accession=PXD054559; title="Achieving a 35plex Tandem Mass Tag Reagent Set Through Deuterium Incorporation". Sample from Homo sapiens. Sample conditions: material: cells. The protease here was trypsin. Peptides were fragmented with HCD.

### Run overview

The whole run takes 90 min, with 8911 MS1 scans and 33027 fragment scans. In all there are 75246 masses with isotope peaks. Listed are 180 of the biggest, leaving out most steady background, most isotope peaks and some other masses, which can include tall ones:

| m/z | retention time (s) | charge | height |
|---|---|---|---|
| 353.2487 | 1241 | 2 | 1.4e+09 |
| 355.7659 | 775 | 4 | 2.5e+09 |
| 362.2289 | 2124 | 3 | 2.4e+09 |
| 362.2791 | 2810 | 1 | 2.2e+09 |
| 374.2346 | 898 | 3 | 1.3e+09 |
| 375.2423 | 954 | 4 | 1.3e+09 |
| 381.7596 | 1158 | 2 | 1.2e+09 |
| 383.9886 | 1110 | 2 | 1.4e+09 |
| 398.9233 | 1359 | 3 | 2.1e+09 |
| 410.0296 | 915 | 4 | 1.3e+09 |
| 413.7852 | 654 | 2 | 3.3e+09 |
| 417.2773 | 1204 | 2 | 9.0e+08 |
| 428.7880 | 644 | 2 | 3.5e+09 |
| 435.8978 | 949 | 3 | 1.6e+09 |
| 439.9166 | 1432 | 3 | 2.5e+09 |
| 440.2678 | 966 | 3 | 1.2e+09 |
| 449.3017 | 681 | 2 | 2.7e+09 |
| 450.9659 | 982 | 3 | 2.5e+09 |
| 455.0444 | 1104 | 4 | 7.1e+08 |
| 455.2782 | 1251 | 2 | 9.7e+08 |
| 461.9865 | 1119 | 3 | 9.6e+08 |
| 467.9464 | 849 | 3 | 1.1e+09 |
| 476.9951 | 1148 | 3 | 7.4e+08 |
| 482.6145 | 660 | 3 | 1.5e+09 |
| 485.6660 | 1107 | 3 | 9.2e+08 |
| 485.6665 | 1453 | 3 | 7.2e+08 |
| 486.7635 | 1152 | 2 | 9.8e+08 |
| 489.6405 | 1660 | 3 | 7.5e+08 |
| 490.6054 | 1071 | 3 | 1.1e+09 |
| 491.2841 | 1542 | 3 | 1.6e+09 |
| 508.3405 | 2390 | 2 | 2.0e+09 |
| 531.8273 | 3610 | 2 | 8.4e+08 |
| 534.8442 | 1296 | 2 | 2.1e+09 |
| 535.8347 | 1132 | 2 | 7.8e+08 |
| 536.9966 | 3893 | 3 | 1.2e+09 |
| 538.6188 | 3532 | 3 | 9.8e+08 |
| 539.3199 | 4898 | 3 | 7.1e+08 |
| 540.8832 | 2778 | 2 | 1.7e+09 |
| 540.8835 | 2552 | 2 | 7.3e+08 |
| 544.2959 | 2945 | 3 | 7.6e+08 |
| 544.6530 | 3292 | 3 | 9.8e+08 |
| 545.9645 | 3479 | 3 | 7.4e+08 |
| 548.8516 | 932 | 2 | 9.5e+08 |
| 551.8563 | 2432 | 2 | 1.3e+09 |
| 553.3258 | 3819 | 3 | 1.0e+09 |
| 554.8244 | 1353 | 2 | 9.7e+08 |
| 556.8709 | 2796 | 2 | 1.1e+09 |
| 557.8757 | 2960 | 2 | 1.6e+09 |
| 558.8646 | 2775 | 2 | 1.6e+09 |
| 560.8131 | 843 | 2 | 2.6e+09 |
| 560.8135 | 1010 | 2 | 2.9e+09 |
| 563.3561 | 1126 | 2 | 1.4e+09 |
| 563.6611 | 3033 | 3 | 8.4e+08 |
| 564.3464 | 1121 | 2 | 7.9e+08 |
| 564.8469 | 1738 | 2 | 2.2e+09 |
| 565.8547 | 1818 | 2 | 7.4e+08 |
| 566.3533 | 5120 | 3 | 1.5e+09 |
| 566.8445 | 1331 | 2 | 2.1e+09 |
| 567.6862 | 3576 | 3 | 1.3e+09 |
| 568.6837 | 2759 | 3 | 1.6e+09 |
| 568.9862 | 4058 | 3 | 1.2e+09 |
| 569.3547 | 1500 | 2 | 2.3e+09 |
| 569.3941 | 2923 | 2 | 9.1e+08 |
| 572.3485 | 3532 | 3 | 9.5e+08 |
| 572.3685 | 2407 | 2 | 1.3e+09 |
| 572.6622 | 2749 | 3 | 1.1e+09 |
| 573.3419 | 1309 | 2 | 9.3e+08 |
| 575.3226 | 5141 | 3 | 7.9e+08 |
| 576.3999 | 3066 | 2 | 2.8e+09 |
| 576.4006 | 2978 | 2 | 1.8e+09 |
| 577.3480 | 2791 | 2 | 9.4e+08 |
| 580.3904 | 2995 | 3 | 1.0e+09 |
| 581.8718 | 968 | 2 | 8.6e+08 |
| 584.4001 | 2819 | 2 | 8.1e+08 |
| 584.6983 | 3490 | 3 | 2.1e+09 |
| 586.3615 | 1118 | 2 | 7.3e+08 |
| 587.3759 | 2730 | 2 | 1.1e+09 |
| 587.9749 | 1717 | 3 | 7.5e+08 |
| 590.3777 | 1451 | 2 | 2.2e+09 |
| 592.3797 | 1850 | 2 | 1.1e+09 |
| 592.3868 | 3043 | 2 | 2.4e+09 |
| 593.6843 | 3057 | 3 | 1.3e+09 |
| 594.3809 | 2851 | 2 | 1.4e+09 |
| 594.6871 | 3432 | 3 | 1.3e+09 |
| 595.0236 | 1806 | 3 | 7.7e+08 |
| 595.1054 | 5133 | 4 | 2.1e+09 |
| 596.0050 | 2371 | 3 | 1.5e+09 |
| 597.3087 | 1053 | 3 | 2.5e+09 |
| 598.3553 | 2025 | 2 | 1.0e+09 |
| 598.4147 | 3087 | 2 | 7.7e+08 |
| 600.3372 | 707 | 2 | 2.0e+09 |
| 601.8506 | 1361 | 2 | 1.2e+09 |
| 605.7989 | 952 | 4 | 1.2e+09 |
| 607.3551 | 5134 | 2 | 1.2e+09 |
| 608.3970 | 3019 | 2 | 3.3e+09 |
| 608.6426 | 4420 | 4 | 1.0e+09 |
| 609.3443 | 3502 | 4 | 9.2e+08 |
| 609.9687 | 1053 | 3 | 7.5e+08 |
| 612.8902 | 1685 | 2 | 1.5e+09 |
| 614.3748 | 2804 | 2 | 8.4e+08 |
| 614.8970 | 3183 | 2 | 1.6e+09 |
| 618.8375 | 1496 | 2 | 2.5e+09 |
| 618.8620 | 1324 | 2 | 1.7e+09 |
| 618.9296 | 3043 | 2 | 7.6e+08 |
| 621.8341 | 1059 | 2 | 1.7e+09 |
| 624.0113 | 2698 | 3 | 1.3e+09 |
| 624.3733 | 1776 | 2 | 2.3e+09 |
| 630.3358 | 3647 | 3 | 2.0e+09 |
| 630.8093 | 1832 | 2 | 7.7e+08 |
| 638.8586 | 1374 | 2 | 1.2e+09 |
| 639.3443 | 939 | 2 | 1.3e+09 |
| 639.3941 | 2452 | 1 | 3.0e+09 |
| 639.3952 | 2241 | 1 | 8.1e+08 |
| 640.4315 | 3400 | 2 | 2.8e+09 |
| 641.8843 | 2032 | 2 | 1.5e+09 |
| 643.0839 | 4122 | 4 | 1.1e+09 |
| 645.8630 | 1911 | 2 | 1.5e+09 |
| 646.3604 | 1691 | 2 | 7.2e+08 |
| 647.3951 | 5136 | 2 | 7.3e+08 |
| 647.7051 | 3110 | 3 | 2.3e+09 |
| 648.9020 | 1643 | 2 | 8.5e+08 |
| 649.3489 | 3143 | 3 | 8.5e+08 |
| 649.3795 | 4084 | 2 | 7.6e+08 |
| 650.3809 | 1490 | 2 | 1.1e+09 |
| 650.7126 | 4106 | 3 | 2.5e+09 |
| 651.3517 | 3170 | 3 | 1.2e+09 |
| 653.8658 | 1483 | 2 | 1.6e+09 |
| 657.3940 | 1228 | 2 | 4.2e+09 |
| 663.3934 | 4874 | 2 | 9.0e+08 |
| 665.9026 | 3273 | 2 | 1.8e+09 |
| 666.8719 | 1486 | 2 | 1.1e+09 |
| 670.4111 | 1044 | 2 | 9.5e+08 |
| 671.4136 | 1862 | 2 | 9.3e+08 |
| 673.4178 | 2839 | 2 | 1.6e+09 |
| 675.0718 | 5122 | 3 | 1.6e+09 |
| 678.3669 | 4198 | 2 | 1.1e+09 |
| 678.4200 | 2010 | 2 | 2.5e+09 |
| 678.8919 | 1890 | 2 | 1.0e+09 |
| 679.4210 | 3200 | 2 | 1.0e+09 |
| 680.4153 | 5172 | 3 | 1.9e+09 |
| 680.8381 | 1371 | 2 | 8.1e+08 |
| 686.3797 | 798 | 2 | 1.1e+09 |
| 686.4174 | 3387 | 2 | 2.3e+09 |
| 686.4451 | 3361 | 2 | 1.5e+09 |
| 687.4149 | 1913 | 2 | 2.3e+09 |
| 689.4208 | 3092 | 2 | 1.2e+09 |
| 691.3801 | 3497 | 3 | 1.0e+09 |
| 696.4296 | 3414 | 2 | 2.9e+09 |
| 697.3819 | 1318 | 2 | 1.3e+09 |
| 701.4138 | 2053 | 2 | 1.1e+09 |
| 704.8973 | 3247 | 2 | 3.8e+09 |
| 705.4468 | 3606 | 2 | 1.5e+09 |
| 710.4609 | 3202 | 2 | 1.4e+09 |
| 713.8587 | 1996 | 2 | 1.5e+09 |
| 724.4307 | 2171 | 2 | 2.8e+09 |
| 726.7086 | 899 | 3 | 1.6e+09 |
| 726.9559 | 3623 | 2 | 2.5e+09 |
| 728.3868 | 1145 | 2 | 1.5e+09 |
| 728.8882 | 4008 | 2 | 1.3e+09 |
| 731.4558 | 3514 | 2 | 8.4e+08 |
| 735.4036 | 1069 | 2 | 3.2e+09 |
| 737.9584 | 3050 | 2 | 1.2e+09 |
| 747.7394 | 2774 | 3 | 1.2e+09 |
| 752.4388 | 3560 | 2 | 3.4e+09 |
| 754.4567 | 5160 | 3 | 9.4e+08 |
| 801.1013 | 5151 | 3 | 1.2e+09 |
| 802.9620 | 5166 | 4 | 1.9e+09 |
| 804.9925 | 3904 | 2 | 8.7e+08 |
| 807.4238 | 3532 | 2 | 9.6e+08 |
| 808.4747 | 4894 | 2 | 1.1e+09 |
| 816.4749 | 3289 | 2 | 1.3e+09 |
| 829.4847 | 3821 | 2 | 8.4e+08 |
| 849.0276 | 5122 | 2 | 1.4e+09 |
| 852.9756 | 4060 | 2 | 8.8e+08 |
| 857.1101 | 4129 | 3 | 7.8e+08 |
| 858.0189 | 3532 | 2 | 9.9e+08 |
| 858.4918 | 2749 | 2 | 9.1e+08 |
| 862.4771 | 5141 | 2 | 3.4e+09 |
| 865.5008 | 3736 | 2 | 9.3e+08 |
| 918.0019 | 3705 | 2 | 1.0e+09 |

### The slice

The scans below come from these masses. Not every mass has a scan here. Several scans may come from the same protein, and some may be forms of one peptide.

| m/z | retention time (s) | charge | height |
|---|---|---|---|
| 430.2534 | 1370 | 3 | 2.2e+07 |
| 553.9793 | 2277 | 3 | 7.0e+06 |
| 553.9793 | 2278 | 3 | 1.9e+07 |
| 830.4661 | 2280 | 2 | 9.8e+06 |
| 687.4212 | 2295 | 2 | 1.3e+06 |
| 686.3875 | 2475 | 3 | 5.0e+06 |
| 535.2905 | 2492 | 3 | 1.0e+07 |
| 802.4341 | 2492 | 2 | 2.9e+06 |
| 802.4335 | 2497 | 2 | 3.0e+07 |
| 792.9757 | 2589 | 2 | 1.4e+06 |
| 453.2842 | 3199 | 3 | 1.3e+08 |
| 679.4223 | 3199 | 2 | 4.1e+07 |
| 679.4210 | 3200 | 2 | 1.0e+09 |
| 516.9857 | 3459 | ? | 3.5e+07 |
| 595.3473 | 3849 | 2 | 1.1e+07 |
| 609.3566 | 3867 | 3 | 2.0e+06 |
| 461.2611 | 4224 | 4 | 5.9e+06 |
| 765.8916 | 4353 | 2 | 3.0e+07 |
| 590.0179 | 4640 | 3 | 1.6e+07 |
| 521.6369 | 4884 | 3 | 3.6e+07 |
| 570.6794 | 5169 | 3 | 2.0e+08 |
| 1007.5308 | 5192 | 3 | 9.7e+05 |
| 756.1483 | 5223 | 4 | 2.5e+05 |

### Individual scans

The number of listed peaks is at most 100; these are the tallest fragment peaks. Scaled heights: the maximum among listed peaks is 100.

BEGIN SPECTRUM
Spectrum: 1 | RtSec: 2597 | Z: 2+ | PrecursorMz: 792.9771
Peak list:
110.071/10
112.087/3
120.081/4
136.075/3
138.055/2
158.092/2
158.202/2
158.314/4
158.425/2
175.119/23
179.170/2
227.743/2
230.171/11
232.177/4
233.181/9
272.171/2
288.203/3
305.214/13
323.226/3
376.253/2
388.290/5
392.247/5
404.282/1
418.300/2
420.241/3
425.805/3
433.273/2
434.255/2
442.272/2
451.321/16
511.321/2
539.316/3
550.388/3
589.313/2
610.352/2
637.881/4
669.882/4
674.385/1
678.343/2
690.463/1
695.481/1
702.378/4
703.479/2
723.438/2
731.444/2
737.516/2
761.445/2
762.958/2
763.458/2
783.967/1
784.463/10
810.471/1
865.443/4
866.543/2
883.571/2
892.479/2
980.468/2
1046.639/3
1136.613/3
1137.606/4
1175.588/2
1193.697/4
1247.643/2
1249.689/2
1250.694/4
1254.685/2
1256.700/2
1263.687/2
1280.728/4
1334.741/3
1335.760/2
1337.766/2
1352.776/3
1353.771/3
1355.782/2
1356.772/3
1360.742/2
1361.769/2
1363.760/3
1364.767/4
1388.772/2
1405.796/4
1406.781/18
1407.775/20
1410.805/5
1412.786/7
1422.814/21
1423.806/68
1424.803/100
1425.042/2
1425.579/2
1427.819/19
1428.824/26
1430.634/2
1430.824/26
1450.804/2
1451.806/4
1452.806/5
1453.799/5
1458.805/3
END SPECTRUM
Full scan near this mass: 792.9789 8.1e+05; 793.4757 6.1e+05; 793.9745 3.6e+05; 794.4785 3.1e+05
Assigned peaks:
* 175.12 = y1
* 288.20 = y2
* 883.57 = y4
* 1046.64 = y5
* 1193.70 = y6
* 392.25 = b1
* 539.32 = b2
* 702.38 = b3
* 865.44 = b4
* 158.09 = y1-NH3
* 703.48 = y3-NH3
* 866.54 = y4-NH3
* 1280.73 = b5-NH3
* 511.32 = a2
* 674.39 = a3
* 783.97 = parent-H2O++
* 784.46 = parent-NH3++
* 112.09 = immonium R-NH3
* 120.08 = immonium F
* 136.08 = immonium Y
* 305.21 = whole tag
Peptide: [+304.2071]-SFYYK[+304.2071]LR, probability 0.90

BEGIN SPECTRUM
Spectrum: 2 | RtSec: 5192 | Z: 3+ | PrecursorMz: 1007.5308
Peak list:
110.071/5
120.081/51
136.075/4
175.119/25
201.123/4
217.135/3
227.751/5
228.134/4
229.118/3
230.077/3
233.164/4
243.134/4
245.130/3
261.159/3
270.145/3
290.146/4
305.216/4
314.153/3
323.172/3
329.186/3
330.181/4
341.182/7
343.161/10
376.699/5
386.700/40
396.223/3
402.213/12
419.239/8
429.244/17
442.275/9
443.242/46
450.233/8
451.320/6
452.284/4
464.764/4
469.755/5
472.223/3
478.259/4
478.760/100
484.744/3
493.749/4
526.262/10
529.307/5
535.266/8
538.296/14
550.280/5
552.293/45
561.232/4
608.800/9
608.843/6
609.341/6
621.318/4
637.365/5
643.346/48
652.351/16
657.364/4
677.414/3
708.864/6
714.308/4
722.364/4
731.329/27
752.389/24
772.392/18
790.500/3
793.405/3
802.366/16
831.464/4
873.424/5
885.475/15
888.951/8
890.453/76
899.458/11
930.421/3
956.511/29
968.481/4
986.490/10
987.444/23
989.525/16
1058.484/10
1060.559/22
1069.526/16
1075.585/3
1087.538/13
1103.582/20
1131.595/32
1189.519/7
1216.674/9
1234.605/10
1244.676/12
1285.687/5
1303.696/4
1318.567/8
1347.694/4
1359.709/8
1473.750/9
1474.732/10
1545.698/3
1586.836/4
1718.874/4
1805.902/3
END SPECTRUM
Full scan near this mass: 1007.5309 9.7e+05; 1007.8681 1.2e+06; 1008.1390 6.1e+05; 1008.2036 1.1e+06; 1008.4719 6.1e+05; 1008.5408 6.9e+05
Assigned peaks:
* 175.12 = y1
* 419.24 = y3
* 550.28 = y4
* 621.32 = y5
* 722.36 = y6
* 793.41 = y7
* 890.45 = y8
* 989.53 = y9
* 1060.56 = y10
* 1131.60 = y11
* 1244.68 = y12
* 1359.71 = y13
* 1473.75 = y14
* 1586.84 = y15
* 442.28 = b1
* 529.31 = b2
* 657.36 = b3
* 329.19 = b3++
* 772.39 = b4
* 386.70 = b4++
* 885.48 = b5
* 443.24 = b5++
* 956.51 = b6
* 478.76 = b6++
* 1103.58 = b7
* 552.29 = b7++
* 1216.67 = b8
* 608.84 = b8++
* 1303.70 = b9
* 652.35 = b9++
* 888.95 = b13++
* 402.21 = y3-NH3
* 873.42 = y8-NH3
* 469.76 = b6-H2O++
* 1285.69 = b9-H2O
* 643.35 = b9-H2O++
* 708.86 = b10-H2O++
* 1075.59 = a7
* 201.12 = internal-LS
* 217.14 = internal-ML-CO
* 228.13 = internal-LN
* 229.12 = internal-DL
* 230.08 = internal-ND
* 233.16 = internal-FL-CO
* 245.13 = internal-ML
* 261.16 = internal-FL
* 270.15 = internal-PAT
* 341.18 = internal-PATA
* 343.16 = internal-LND
* 472.22 = internal-PATAM
* 110.07 = immonium H
* 120.08 = immonium F
* 305.22 = whole tag
* 609.34 = b8++ iso1
Peptide: [+304.2071]-HSQDLAFLSMLNDIAAVPATAMPFR, probability 0.99

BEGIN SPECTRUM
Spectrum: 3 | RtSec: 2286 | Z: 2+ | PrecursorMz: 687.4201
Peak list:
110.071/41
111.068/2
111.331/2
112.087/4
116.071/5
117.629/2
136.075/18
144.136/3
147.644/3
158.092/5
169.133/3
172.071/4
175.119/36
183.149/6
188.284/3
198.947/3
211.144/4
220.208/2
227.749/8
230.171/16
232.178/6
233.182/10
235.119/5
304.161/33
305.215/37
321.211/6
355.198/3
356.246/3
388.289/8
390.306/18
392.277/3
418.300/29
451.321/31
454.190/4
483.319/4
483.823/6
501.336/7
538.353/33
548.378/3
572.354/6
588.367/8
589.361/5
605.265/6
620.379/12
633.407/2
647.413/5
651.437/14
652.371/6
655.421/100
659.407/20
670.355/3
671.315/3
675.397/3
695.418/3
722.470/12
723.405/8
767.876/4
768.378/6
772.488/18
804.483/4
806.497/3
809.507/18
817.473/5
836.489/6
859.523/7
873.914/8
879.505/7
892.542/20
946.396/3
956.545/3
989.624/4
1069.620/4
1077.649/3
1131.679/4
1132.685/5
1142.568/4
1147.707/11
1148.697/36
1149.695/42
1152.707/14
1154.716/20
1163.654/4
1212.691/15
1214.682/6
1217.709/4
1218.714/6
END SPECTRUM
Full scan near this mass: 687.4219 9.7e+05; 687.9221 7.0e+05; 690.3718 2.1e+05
Assigned peaks:
* 451.32 = y1
* 538.35 = y2
* 651.44 = y3
* 722.47 = y4
* 809.51 = y5
* 956.55 = y6
* 418.30 = b1
* 652.37 = b3
* 723.41 = b4
* 836.49 = b5
* 892.54 = y6-CH4SO
* 501.34 = b2-CH4SO
* 588.37 = b3-CH4SO
* 659.41 = b4-CH4SO
* 772.49 = b5-CH4SO
* 859.52 = b6-CH4SO
* 390.31 = a1
* 655.42 = parent-CH4SO++
* 305.22 = whole tag
Peptide: [+304.2071]-LM[+15.9949]SAISK[+304.2071], probability 0.99

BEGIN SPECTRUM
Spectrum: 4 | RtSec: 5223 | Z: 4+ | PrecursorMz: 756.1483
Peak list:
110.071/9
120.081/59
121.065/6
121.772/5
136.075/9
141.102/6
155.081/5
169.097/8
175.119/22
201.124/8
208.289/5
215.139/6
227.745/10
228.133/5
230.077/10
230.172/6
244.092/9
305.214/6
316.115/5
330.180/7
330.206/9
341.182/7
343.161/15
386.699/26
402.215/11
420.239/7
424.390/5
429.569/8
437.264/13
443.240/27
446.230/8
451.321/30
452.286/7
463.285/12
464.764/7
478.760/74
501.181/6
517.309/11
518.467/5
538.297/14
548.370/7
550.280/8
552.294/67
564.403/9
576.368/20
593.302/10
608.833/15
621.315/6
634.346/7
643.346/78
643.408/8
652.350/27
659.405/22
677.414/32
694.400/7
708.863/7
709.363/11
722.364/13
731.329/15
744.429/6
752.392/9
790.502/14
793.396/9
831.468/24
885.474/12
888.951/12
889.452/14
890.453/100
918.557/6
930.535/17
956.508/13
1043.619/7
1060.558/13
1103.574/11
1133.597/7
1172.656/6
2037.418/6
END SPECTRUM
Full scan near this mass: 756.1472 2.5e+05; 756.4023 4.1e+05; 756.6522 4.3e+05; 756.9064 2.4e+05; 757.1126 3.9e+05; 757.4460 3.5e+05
Assigned peaks:
* 175.12 = y1
* 550.28 = y4
* 621.32 = y5
* 722.36 = y6
* 793.40 = y7
* 890.45 = y8
* 1060.56 = y10
* 386.70 = b4++
* 885.47 = b5
* 443.24 = b5++
* 956.51 = b6
* 478.76 = b6++
* 1103.57 = b7
* 552.29 = b7++
* 608.83 = b8++
* 652.35 = b9++
* 888.95 = b13++
* 402.22 = y3-NH3
* 643.35 = b9-H2O++
* 708.86 = b10-H2O++
* 709.36 = b10-NH3++
* 141.10 = internal-PA-CO
* 169.10 = internal-PA
* 201.12 = internal-LS
* 228.13 = internal-LN
* 230.08 = internal-ND
* 244.09 = internal-QD
* 341.18 = internal-PATA
* 343.16 = internal-LND
* 110.07 = immonium H
* 120.08 = immonium F
* 305.21 = whole tag
* 889.45 = b13++ iso1
Peptide: [+304.2071]-HSQDLAFLSMLNDIAAVPATAMPFR picked at isotope +1, probability 0.98

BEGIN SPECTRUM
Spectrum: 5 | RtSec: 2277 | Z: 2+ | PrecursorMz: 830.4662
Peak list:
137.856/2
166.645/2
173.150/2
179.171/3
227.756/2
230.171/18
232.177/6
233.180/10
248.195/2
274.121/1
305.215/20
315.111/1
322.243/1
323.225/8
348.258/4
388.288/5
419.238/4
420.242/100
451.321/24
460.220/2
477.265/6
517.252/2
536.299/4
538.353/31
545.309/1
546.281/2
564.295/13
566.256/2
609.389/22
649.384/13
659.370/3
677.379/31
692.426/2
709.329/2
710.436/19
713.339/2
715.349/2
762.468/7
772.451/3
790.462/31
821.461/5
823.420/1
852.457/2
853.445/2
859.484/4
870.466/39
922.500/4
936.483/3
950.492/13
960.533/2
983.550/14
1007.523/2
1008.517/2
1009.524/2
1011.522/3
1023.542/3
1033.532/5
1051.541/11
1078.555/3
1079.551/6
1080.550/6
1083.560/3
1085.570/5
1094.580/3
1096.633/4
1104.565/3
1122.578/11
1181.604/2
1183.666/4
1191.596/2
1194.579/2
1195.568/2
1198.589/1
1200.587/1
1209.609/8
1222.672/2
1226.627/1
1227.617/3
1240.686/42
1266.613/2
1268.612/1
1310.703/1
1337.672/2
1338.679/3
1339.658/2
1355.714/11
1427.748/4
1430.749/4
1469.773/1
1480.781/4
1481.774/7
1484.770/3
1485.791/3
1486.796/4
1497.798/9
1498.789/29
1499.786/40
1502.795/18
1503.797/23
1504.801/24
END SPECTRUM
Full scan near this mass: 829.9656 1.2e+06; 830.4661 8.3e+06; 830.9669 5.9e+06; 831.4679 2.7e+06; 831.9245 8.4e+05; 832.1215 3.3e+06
Assigned peaks:
* 451.32 = y1
* 538.35 = y2
* 609.39 = y3
* 710.44 = y4
* 870.47 = y5
* 983.55 = y6
* 1096.63 = y7
* 1183.67 = y8
* 1240.69 = y9
* 420.24 = b1
* 477.27 = b2
* 564.30 = b3
* 677.38 = b4
* 790.46 = b5
* 950.49 = b6
* 1051.54 = b7
* 1122.58 = b8
* 1209.61 = b9
* 692.43 = y4-H2O
* 852.46 = y5-H2O
* 853.45 = y5-NH3
* 1222.67 = y9-H2O
* 546.28 = b3-H2O
* 659.37 = b4-H2O
* 772.45 = b5-H2O
* 1033.53 = b7-H2O
* 1104.57 = b8-H2O
* 1191.60 = b9-H2O
* 536.30 = a3
* 649.38 = a4
* 762.47 = a5
* 922.50 = a6
* 1023.54 = a7
* 1094.58 = a8
* 821.46 = parent-H2O++
* 274.12 = internal-IC[+57.0215]
* 305.22 = whole tag
Peptide: [+304.2071]-N[+0.9840]GSLIC[+57.0215]TASK[+304.2071], probability 0.99

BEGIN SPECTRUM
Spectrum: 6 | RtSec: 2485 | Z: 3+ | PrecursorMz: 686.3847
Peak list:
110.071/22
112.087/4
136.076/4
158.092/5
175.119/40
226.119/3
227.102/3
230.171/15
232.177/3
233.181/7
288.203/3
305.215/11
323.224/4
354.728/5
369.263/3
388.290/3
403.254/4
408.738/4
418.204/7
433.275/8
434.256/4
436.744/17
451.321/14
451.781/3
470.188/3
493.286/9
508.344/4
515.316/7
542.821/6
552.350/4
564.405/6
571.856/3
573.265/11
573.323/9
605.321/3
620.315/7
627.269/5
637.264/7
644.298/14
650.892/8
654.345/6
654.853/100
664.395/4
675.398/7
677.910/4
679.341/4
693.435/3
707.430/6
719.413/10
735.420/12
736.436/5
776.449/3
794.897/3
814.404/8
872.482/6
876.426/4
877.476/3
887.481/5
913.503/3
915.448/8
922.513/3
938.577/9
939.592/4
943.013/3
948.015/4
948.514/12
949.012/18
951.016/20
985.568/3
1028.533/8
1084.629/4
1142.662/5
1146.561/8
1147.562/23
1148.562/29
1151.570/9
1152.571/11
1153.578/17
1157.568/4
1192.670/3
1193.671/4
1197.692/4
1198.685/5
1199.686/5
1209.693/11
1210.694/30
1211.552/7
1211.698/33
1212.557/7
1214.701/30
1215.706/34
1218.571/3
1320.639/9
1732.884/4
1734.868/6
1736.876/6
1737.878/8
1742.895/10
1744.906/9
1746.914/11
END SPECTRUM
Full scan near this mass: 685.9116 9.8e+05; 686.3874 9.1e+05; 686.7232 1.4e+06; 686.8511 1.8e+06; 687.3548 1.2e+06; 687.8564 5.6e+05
Assigned peaks:
* 175.12 = y1
* 418.20 = y3
* 644.30 = y5
* 814.40 = y7
* 915.45 = y8
* 1028.53 = y9
* 1157.57 = y10
* 1320.64 = y11
* 369.26 = b1++
* 515.32 = b3++
* 571.86 = b4++
* 650.89 = b6++
* 707.43 = b7++
* 158.09 = y1-NH3
* 627.27 = y5-NH3
* 112.09 = immonium R-NH3
* 136.08 = immonium Y
* 305.22 = whole tag
Peptide: [+304.2071]-K[+304.2071]YELTGLPEQDR, probability 0.90

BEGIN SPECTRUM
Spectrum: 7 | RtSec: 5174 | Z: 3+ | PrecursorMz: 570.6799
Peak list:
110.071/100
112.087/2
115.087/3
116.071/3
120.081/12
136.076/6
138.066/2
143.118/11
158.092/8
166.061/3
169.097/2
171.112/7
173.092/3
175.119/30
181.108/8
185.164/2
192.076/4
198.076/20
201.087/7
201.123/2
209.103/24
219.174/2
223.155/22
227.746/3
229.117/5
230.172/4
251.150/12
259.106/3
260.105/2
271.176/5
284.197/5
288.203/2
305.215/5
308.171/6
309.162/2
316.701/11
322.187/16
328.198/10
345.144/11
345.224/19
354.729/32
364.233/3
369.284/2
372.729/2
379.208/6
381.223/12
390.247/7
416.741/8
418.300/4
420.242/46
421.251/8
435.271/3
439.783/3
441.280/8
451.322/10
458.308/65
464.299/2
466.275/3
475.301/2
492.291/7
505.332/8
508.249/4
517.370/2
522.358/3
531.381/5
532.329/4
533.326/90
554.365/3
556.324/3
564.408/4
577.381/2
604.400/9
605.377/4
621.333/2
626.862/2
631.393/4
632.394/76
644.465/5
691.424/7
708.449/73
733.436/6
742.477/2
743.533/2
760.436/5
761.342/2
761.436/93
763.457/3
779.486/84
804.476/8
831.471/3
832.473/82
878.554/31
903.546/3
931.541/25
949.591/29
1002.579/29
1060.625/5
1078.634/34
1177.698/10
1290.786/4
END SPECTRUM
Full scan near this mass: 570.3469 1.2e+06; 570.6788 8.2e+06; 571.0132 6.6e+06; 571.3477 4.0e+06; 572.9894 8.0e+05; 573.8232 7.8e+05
Assigned peaks:
* 175.12 = y1
* 288.20 = y2
* 345.22 = y3
* 458.31 = y4
* 708.45 = y6
* 354.73 = y6++
* 779.49 = y7
* 390.25 = y7++
* 878.55 = y8
* 439.78 = y8++
* 949.59 = y9
* 475.30 = y9++
* 1078.63 = y10
* 1177.70 = y11
* 1290.79 = y12
* 420.24 = b1
* 533.33 = b2
* 632.39 = b3
* 761.44 = b4
* 832.47 = b5
* 931.54 = b6
* 1002.58 = b7
* 626.86 = b9++
* 158.09 = y1-NH3
* 271.18 = y2-NH3
* 328.20 = y3-NH3
* 441.28 = y4-NH3
* 554.37 = y5-NH3
* 691.42 = y6-NH3
* 1060.63 = y10-H2O
* 505.33 = a2
* 604.40 = a3
* 733.44 = a4
* 804.48 = a5
* 903.55 = a6
* 143.12 = internal-AV-CO
* 171.11 = internal-AV
* 173.09 = internal-EA-CO
* 181.11 = internal-AH-CO
* 201.09 = internal-EA
* 201.12 = internal-VE-CO
* 209.10 = internal-AH
* 223.16 = internal-HI-CO
* 229.12 = internal-VE
* 251.15 = internal-HI
* 284.20 = internal-ILG
* 308.17 = internal-VAH
* 322.19 = internal-AHI
* 364.23 = internal-HIL
* 379.21 = internal-AVAH
* 435.27 = internal-AHIL
* 110.07 = immonium H
* 112.09 = immonium R-NH3
* 305.22 = whole tag
Peptide: [+304.2071]-DLVEAVAHILGIR, probability 0.99

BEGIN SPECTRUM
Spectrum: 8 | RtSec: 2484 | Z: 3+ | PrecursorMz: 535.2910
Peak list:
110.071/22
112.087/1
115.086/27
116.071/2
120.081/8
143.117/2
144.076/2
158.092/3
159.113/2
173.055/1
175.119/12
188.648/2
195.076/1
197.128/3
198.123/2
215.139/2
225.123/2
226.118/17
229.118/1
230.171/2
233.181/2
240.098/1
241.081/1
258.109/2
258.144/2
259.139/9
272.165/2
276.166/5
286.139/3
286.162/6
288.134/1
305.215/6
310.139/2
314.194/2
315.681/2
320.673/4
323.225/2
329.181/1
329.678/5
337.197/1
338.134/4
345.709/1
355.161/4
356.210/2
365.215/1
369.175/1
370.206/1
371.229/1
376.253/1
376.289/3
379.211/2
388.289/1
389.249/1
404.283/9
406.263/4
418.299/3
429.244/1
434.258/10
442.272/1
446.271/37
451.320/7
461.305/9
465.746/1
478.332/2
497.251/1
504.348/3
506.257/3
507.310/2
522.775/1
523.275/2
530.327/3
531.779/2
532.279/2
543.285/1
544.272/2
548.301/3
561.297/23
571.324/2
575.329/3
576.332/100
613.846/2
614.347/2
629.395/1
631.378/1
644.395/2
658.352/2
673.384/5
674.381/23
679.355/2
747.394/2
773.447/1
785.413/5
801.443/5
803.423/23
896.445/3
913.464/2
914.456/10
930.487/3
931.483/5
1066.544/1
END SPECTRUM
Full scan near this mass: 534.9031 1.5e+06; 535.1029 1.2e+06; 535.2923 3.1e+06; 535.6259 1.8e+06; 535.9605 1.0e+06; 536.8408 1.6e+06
Assigned peaks:
* 175.12 = y1
* 276.17 = y2
* 389.25 = y3
* 446.27 = y4
* 561.30 = y5
* 674.38 = y6
* 803.42 = y7
* 931.48 = y8
* 404.28 = b1
* 461.31 = b2
* 576.33 = b3
* 673.38 = b4
* 801.44 = b5
* 930.49 = b6
* 158.09 = y1-NH3
* 259.14 = y2-NH3
* 429.24 = y4-NH3
* 543.29 = y5-H2O
* 544.27 = y5-NH3
* 329.18 = y6-NH3++
* 785.41 = y7-H2O
* 914.46 = y8-NH3
* 506.26 = y9-NH3++
* 913.46 = b6-NH3
* 376.29 = a1
* 773.45 = a5
* 173.06 = internal-GD
* 197.13 = internal-IT-H2O
* 198.12 = internal-PQ-CO
* 215.14 = internal-IT
* 226.12 = internal-PQ
* 229.12 = internal-LN[+0.9840]
* 240.10 = internal-QE-H2O
* 258.11 = internal-QE
* 286.14 = internal-LN[+0.9840]G
* 355.16 = internal-PQE
* 112.09 = immonium R-NH3
* 305.22 = whole tag
Peptide: [+304.2071]-VGDPQELN[+0.9840]GITR, probability 0.99

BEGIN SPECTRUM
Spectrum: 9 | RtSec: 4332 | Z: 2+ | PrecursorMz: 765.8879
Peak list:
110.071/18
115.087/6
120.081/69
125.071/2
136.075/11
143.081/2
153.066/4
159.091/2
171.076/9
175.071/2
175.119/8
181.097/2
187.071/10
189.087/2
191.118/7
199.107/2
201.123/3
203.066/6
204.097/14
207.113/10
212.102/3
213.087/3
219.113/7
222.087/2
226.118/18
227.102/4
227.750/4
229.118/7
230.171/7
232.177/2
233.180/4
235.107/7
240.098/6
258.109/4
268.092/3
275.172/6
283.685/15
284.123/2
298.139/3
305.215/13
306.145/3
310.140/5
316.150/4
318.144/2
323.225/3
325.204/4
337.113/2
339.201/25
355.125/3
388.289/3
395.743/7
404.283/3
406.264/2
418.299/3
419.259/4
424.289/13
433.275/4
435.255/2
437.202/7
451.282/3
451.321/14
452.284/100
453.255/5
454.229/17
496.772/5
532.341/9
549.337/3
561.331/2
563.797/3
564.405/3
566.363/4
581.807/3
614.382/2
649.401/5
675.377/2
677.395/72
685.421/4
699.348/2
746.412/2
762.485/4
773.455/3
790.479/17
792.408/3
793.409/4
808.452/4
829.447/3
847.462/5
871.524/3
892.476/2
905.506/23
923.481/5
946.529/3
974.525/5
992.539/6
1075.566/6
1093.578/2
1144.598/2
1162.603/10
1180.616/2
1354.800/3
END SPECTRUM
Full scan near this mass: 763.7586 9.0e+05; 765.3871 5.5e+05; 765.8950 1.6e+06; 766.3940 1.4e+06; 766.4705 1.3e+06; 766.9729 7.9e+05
Assigned peaks:
* 204.10 = y2
* 452.28 = b1
* 549.34 = b2
* 677.40 = b3
* 790.48 = b4
* 905.51 = b5
* 992.54 = b6
* 1093.58 = b7
* 1180.62 = b8
* 187.07 = y2-NH3
* 773.46 = b4-NH3
* 974.53 = b6-H2O
* 1075.57 = b7-H2O
* 1162.60 = b8-H2O
* 424.29 = a1
* 649.40 = a3
* 762.49 = a4
* 171.08 = internal-ST-H2O
* 175.07 = internal-DS-CO
* 189.09 = internal-ST
* 191.12 = internal-FA-CO
* 201.12 = internal-LD-CO
* 203.07 = internal-DS
* 207.11 = internal-SF-CO
* 219.11 = internal-FA
* 226.12 = internal-PQ
* 229.12 = internal-LD
* 235.11 = internal-SF
* 298.14 = internal-LDS-H2O
* 306.15 = internal-SFA
* 316.15 = internal-LDS
* 339.20 = internal-PQL
* 454.23 = internal-PQLD
* 120.08 = immonium F
* 305.22 = whole tag
Peptide: [+304.2071]-FPQLDSTSFAN, probability 0.99

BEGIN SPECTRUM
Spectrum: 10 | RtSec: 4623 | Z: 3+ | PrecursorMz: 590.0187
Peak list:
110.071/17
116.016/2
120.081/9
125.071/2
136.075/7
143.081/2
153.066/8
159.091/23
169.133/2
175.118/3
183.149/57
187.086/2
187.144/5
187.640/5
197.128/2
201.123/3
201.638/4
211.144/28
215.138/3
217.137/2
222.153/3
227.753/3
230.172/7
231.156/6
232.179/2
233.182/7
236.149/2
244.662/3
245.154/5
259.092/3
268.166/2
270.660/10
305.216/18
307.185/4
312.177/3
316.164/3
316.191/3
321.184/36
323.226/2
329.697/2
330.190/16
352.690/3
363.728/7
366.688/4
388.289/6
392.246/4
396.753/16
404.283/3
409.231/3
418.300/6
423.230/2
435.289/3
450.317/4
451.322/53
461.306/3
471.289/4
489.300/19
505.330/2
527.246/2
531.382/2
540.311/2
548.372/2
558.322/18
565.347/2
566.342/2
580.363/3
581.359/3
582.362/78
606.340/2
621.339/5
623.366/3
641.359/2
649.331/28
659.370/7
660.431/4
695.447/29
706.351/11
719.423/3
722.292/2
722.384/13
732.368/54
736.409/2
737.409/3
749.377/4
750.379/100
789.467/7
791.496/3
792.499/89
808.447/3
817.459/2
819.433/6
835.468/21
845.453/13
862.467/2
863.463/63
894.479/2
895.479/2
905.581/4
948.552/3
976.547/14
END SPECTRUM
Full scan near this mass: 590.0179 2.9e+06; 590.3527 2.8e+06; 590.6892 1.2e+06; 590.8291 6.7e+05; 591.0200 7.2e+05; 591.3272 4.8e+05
Assigned peaks:
* 451.32 = y1
* 582.36 = y2
* 695.45 = y3
* 792.50 = y4
* 396.75 = y4++
* 905.58 = y5
* 489.30 = b2
* 649.33 = b3
* 750.38 = b4
* 863.46 = b5
* 976.55 = b6
* 471.29 = b2-H2O
* 732.37 = b4-H2O
* 845.45 = b5-H2O
* 461.31 = a2
* 621.34 = a3
* 722.38 = a4
* 835.47 = a5
* 948.55 = a6
* 183.15 = internal-IP-CO
* 187.14 = internal-TI-CO
* 197.13 = internal-TI-H2O
* 211.14 = internal-IP
* 215.14 = internal-TI
* 305.22 = whole tag
Peptide: [+304.2071]-PSC[+57.0215]TIIPLMK[+304.2071], probability 0.99

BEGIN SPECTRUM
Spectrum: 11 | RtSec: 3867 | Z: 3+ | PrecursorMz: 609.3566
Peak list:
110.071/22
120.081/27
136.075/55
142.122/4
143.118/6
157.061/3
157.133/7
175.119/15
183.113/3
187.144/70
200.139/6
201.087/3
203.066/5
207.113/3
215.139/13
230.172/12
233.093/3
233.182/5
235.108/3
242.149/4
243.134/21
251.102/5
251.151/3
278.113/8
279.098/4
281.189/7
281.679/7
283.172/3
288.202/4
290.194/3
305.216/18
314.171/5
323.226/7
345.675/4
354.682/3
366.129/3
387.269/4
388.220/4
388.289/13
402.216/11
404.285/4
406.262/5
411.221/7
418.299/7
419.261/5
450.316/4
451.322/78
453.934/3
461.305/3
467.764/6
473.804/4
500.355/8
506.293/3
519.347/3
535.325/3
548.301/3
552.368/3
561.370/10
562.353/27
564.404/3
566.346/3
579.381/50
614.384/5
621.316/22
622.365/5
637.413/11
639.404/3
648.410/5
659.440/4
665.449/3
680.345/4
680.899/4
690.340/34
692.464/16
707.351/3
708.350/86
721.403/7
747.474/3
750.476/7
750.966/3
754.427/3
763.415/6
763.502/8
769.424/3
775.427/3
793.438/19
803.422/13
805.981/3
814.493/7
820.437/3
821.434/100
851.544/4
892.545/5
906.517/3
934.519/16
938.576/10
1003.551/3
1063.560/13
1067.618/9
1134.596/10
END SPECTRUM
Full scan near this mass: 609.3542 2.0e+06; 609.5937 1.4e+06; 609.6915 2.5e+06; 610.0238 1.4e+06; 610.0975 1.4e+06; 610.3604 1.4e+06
Assigned peaks:
* 451.32 = y1
* 579.38 = y2
* 290.19 = y2++
* 692.46 = y3
* 763.50 = y4
* 892.55 = y5
* 419.26 = b1
* 506.29 = b2
* 621.32 = b3
* 708.35 = b4
* 821.43 = b5
* 934.52 = b6
* 1063.56 = b7
* 1134.60 = b8
* 561.37 = y2-H2O
* 562.35 = y2-NH3
* 281.68 = y2-NH3++
* 690.34 = b4-H2O
* 803.42 = b5-H2O
* 793.44 = a5
* 201.09 = internal-EA
* 203.07 = internal-SD
* 215.14 = internal-LE-CO
* 242.15 = internal-IQ
* 243.13 = internal-LE
* 314.17 = internal-LEA
* 305.22 = whole tag
Peptide: [+304.2071]-NSDSILEAIQK[+304.2071], probability 0.99

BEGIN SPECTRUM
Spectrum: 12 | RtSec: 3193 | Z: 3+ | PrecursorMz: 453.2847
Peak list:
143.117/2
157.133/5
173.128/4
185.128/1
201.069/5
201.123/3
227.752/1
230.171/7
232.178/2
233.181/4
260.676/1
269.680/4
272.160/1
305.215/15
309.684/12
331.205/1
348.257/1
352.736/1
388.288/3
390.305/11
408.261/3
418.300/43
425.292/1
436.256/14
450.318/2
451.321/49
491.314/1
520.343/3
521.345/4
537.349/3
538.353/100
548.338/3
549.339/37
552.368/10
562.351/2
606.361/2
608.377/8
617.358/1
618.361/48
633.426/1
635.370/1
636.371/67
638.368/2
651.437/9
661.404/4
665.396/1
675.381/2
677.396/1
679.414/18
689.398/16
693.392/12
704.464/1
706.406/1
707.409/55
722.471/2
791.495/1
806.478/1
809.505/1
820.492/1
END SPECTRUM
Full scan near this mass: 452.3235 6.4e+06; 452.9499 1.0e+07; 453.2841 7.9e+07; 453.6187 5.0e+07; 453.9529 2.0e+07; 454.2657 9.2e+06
Against scan 3, this peptide measures about 15.99 Da lighter. Recurring here: that scan's b1, y1, y2, y3, y4 and y5. Moved by the same mass: scan 3's b3 to 636.37, b4 to 707.41, b5 to 820.49.
Assigned peaks:
* 451.32 = y1
* 538.35 = y2
* 269.68 = y2++
* 651.44 = y3
* 722.47 = y4
* 809.51 = y5
* 418.30 = b1
* 549.34 = b2
* 636.37 = b3
* 707.41 = b4
* 820.49 = b5
* 520.34 = y2-H2O
* 260.68 = y2-H2O++
* 633.43 = y3-H2O
* 704.46 = y4-H2O
* 352.74 = y4-H2O++
* 791.50 = y5-H2O
* 618.36 = b3-H2O
* 689.40 = b4-H2O
* 390.31 = a1
* 521.35 = a2
* 608.38 = a3
* 679.41 = a4
* 157.13 = internal-AI-CO
* 173.13 = internal-IS-CO
* 185.13 = internal-AI
* 201.12 = internal-IS
* 272.16 = internal-SAI
* 305.22 = whole tag
Peptide: [+304.2071]-LMSAISK[+304.2071], probability 0.98

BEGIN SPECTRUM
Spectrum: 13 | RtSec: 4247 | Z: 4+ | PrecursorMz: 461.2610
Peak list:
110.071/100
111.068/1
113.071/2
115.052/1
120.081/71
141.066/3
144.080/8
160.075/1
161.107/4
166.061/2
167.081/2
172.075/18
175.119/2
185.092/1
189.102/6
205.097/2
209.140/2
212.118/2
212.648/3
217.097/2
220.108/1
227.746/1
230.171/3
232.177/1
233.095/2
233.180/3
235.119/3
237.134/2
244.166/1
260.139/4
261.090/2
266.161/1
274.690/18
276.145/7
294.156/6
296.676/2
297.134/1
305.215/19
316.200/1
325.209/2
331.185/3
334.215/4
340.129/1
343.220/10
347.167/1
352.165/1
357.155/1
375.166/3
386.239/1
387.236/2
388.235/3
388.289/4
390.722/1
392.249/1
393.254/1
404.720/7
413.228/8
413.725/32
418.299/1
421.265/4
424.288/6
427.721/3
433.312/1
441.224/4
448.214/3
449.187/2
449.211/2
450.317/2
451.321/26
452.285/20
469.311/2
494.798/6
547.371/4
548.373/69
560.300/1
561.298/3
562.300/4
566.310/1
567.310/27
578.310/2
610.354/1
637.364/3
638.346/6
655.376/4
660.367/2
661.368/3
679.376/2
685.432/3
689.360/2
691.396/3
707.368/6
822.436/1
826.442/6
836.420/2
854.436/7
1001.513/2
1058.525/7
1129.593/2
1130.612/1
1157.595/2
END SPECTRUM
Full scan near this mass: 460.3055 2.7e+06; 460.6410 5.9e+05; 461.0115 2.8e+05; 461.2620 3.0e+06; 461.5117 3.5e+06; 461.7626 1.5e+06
Assigned peaks:
* 451.32 = y1
* 548.37 = y2
* 274.69 = y2++
* 685.43 = y3
* 343.22 = y3++
* 421.27 = y5++
* 494.80 = y6++
* 452.29 = b1
* 567.31 = b2
* 638.35 = b3
* 707.37 = b4
* 854.44 = b5
* 1001.51 = b6
* 1058.53 = b7
* 1157.60 = b8
* 433.31 = y1-H2O
* 689.36 = b4-H2O
* 836.42 = b5-H2O
* 424.29 = a1
* 610.35 = a3
* 679.38 = a4
* 826.44 = a5
* 1129.59 = a8
* 113.07 = internal-AS[-18.0106]-CO
* 141.07 = internal-AS[-18.0106]
* 189.10 = internal-S[-18.0106]F-CO
* 205.10 = internal-FG
* 209.14 = internal-VH-CO
* 217.10 = internal-S[-18.0106]F
* 235.12 = internal-HP
* 237.13 = internal-VH
* 294.16 = internal-GVH
* 352.17 = internal-FFG
* 441.22 = internal-FGVH
* 110.07 = immonium H
* 120.08 = immonium F
* 305.22 = whole tag
Peptide: [+304.2071]-FDAS[-18.0106]FFGVHPK[+304.2071], probability 0.90

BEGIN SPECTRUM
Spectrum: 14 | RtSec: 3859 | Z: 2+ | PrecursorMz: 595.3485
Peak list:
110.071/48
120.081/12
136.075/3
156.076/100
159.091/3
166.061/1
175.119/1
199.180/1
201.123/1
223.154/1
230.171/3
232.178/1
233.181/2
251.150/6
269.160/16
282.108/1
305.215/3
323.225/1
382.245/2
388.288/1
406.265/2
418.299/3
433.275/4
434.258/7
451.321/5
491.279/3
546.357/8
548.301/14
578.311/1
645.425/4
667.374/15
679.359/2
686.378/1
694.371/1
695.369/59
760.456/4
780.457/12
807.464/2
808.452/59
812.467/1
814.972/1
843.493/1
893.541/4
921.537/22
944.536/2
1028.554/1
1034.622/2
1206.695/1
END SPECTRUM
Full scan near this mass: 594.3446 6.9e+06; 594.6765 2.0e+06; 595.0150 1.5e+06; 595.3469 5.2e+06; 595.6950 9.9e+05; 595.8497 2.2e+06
Assigned peaks:
* 156.08 = y1
* 269.16 = y2
* 382.25 = y3
* 434.26 = b1
* 491.28 = b2
* 548.30 = b3
* 695.37 = b4
* 808.45 = b5
* 921.54 = b6
* 1034.62 = b7
* 251.15 = y2-H2O
* 406.27 = a1
* 667.37 = a4
* 780.46 = a5
* 893.54 = a6
* 110.07 = immonium H
* 120.08 = immonium F
* 305.22 = whole tag
Peptide: [+304.2071]-EGGFLLLH, probability 0.99

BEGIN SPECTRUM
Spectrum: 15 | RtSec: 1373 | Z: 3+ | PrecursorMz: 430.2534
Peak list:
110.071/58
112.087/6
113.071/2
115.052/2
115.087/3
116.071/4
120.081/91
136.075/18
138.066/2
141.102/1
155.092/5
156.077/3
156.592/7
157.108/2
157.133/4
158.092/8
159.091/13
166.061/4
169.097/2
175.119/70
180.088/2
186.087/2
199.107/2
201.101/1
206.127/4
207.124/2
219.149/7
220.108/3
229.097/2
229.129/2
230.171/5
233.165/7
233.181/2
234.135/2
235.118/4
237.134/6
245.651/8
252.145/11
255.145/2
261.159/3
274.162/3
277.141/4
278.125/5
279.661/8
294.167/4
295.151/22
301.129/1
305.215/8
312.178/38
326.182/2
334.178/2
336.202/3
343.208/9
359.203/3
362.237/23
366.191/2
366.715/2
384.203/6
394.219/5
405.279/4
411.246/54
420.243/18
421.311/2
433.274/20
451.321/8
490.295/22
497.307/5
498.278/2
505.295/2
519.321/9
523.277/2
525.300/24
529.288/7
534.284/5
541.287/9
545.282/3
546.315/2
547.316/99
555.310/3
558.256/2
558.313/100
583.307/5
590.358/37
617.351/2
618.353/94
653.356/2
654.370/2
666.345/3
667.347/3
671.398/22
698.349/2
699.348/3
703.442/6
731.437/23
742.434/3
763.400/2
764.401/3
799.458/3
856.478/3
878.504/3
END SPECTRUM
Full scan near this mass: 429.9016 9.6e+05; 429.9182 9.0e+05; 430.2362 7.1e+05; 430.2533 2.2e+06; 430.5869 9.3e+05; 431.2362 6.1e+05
Assigned peaks:
* 175.12 = y1
* 312.18 = y2
* 156.59 = y2++
* 411.25 = y3
* 206.13 = y3++
* 558.31 = y4
* 279.66 = y4++
* 671.40 = y5
* 336.20 = y5++
* 742.43 = y6
* 799.46 = y7
* 856.48 = y8
* 362.24 = b1
* 433.27 = b2
* 490.30 = b3
* 547.32 = b4
* 618.35 = b5
* 731.44 = b6
* 878.50 = b7
* 157.11 = y1-H2O
* 158.09 = y1-NH3
* 294.17 = y2-H2O
* 295.15 = y2-NH3
* 394.22 = y3-NH3
* 541.29 = y4-NH3
* 654.37 = y5-NH3
* 405.28 = a2
* 519.32 = a4
* 590.36 = a5
* 703.44 = a6
* 115.05 = internal-GG
* 186.09 = internal-AGG
* 233.17 = internal-LF-CO
* 237.13 = internal-VH
* 261.16 = internal-LF
* 384.20 = internal-FVH
* 110.07 = immonium H
* 112.09 = immonium R-NH3
* 120.08 = immonium F
* 305.22 = whole tag
Peptide: [+304.2071]-GAGGALFVHR, probability 0.99

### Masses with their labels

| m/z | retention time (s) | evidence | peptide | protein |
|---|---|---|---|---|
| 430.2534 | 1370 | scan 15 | [+304.2071]-GAGGALFVHR | NDUFV2 |
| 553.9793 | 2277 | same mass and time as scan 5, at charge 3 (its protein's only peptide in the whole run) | [+304.2071]-N[+0.9840]GSLIC[+57.0215]TASK[+304.2071] | CORO1C (rests on one peptide) |
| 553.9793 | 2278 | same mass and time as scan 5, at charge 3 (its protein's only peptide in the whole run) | [+304.2071]-N[+0.9840]GSLIC[+57.0215]TASK[+304.2071] | CORO1C (rests on one peptide) |
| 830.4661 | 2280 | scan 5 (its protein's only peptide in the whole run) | [+304.2071]-N[+0.9840]GSLIC[+57.0215]TASK[+304.2071] | CORO1C (rests on one peptide) |
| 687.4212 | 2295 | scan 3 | [+304.2071]-LM[+15.9949]SAISK[+304.2071] | FASN |
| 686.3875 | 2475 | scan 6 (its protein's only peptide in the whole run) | [+304.2071]-K[+304.2071]YELTGLPEQDR | ABL2 (rests on one peptide) |
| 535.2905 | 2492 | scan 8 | [+304.2071]-VGDPQELN[+0.9840]GITR | FASN |
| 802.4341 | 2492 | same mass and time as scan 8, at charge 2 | [+304.2071]-VGDPQELN[+0.9840]GITR | FASN |
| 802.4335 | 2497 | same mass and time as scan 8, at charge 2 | [+304.2071]-VGDPQELN[+0.9840]GITR | FASN |
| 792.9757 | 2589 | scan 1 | [+304.2071]-SFYYK[+304.2071]LR | FASN |
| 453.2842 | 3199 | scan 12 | [+304.2071]-LMSAISK[+304.2071] | FASN |
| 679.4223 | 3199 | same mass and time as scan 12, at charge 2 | [+304.2071]-LMSAISK[+304.2071] | FASN |
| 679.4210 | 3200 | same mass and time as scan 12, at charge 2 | [+304.2071]-LMSAISK[+304.2071] | FASN |
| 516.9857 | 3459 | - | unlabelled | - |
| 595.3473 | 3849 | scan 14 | [+304.2071]-EGGFLLLH | FASN |
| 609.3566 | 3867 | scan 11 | [+304.2071]-NSDSILEAIQK[+304.2071] | NDUFV2 |
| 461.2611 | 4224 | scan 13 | [+304.2071]-FDAS[-18.0106]FFGVHPK[+304.2071] | FASN |
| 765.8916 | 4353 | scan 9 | [+304.2071]-FPQLDSTSFAN | FASN |
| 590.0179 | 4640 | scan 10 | [+304.2071]-PSC[+57.0215]TIIPLMK[+304.2071] | FASN |
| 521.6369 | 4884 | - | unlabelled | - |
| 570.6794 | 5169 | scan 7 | [+304.2071]-DLVEAVAHILGIR | FASN |
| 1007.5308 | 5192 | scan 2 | [+304.2071]-HSQDLAFLSMLNDIAAVPATAMPFR | FASN |
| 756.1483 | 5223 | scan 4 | [+304.2071]-HSQDLAFLSMLNDIAAVPATAMPFR picked at isotope +1 | FASN |

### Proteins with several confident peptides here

- Scans 1, 2, 3, 4, 7, 8, 9, 10, 12, 13 and 14: 9 peptides of Fatty acid synthase (FASN, P49327). These scans cover residues 60-70, 299-310, 444-468, 777-786, 1338-1345, 1712-1722, 1872-1878, 2126-2138 and 2422-2428 of its 2511 residues.
- Scans 11 and 15: 2 peptides of NADH dehydrogenase [ubiquinone] flavoprotein 2, mitochondrial (NDUFV2, P19404). These scans cover residues 33-42 and 144-154 of its 249 residues.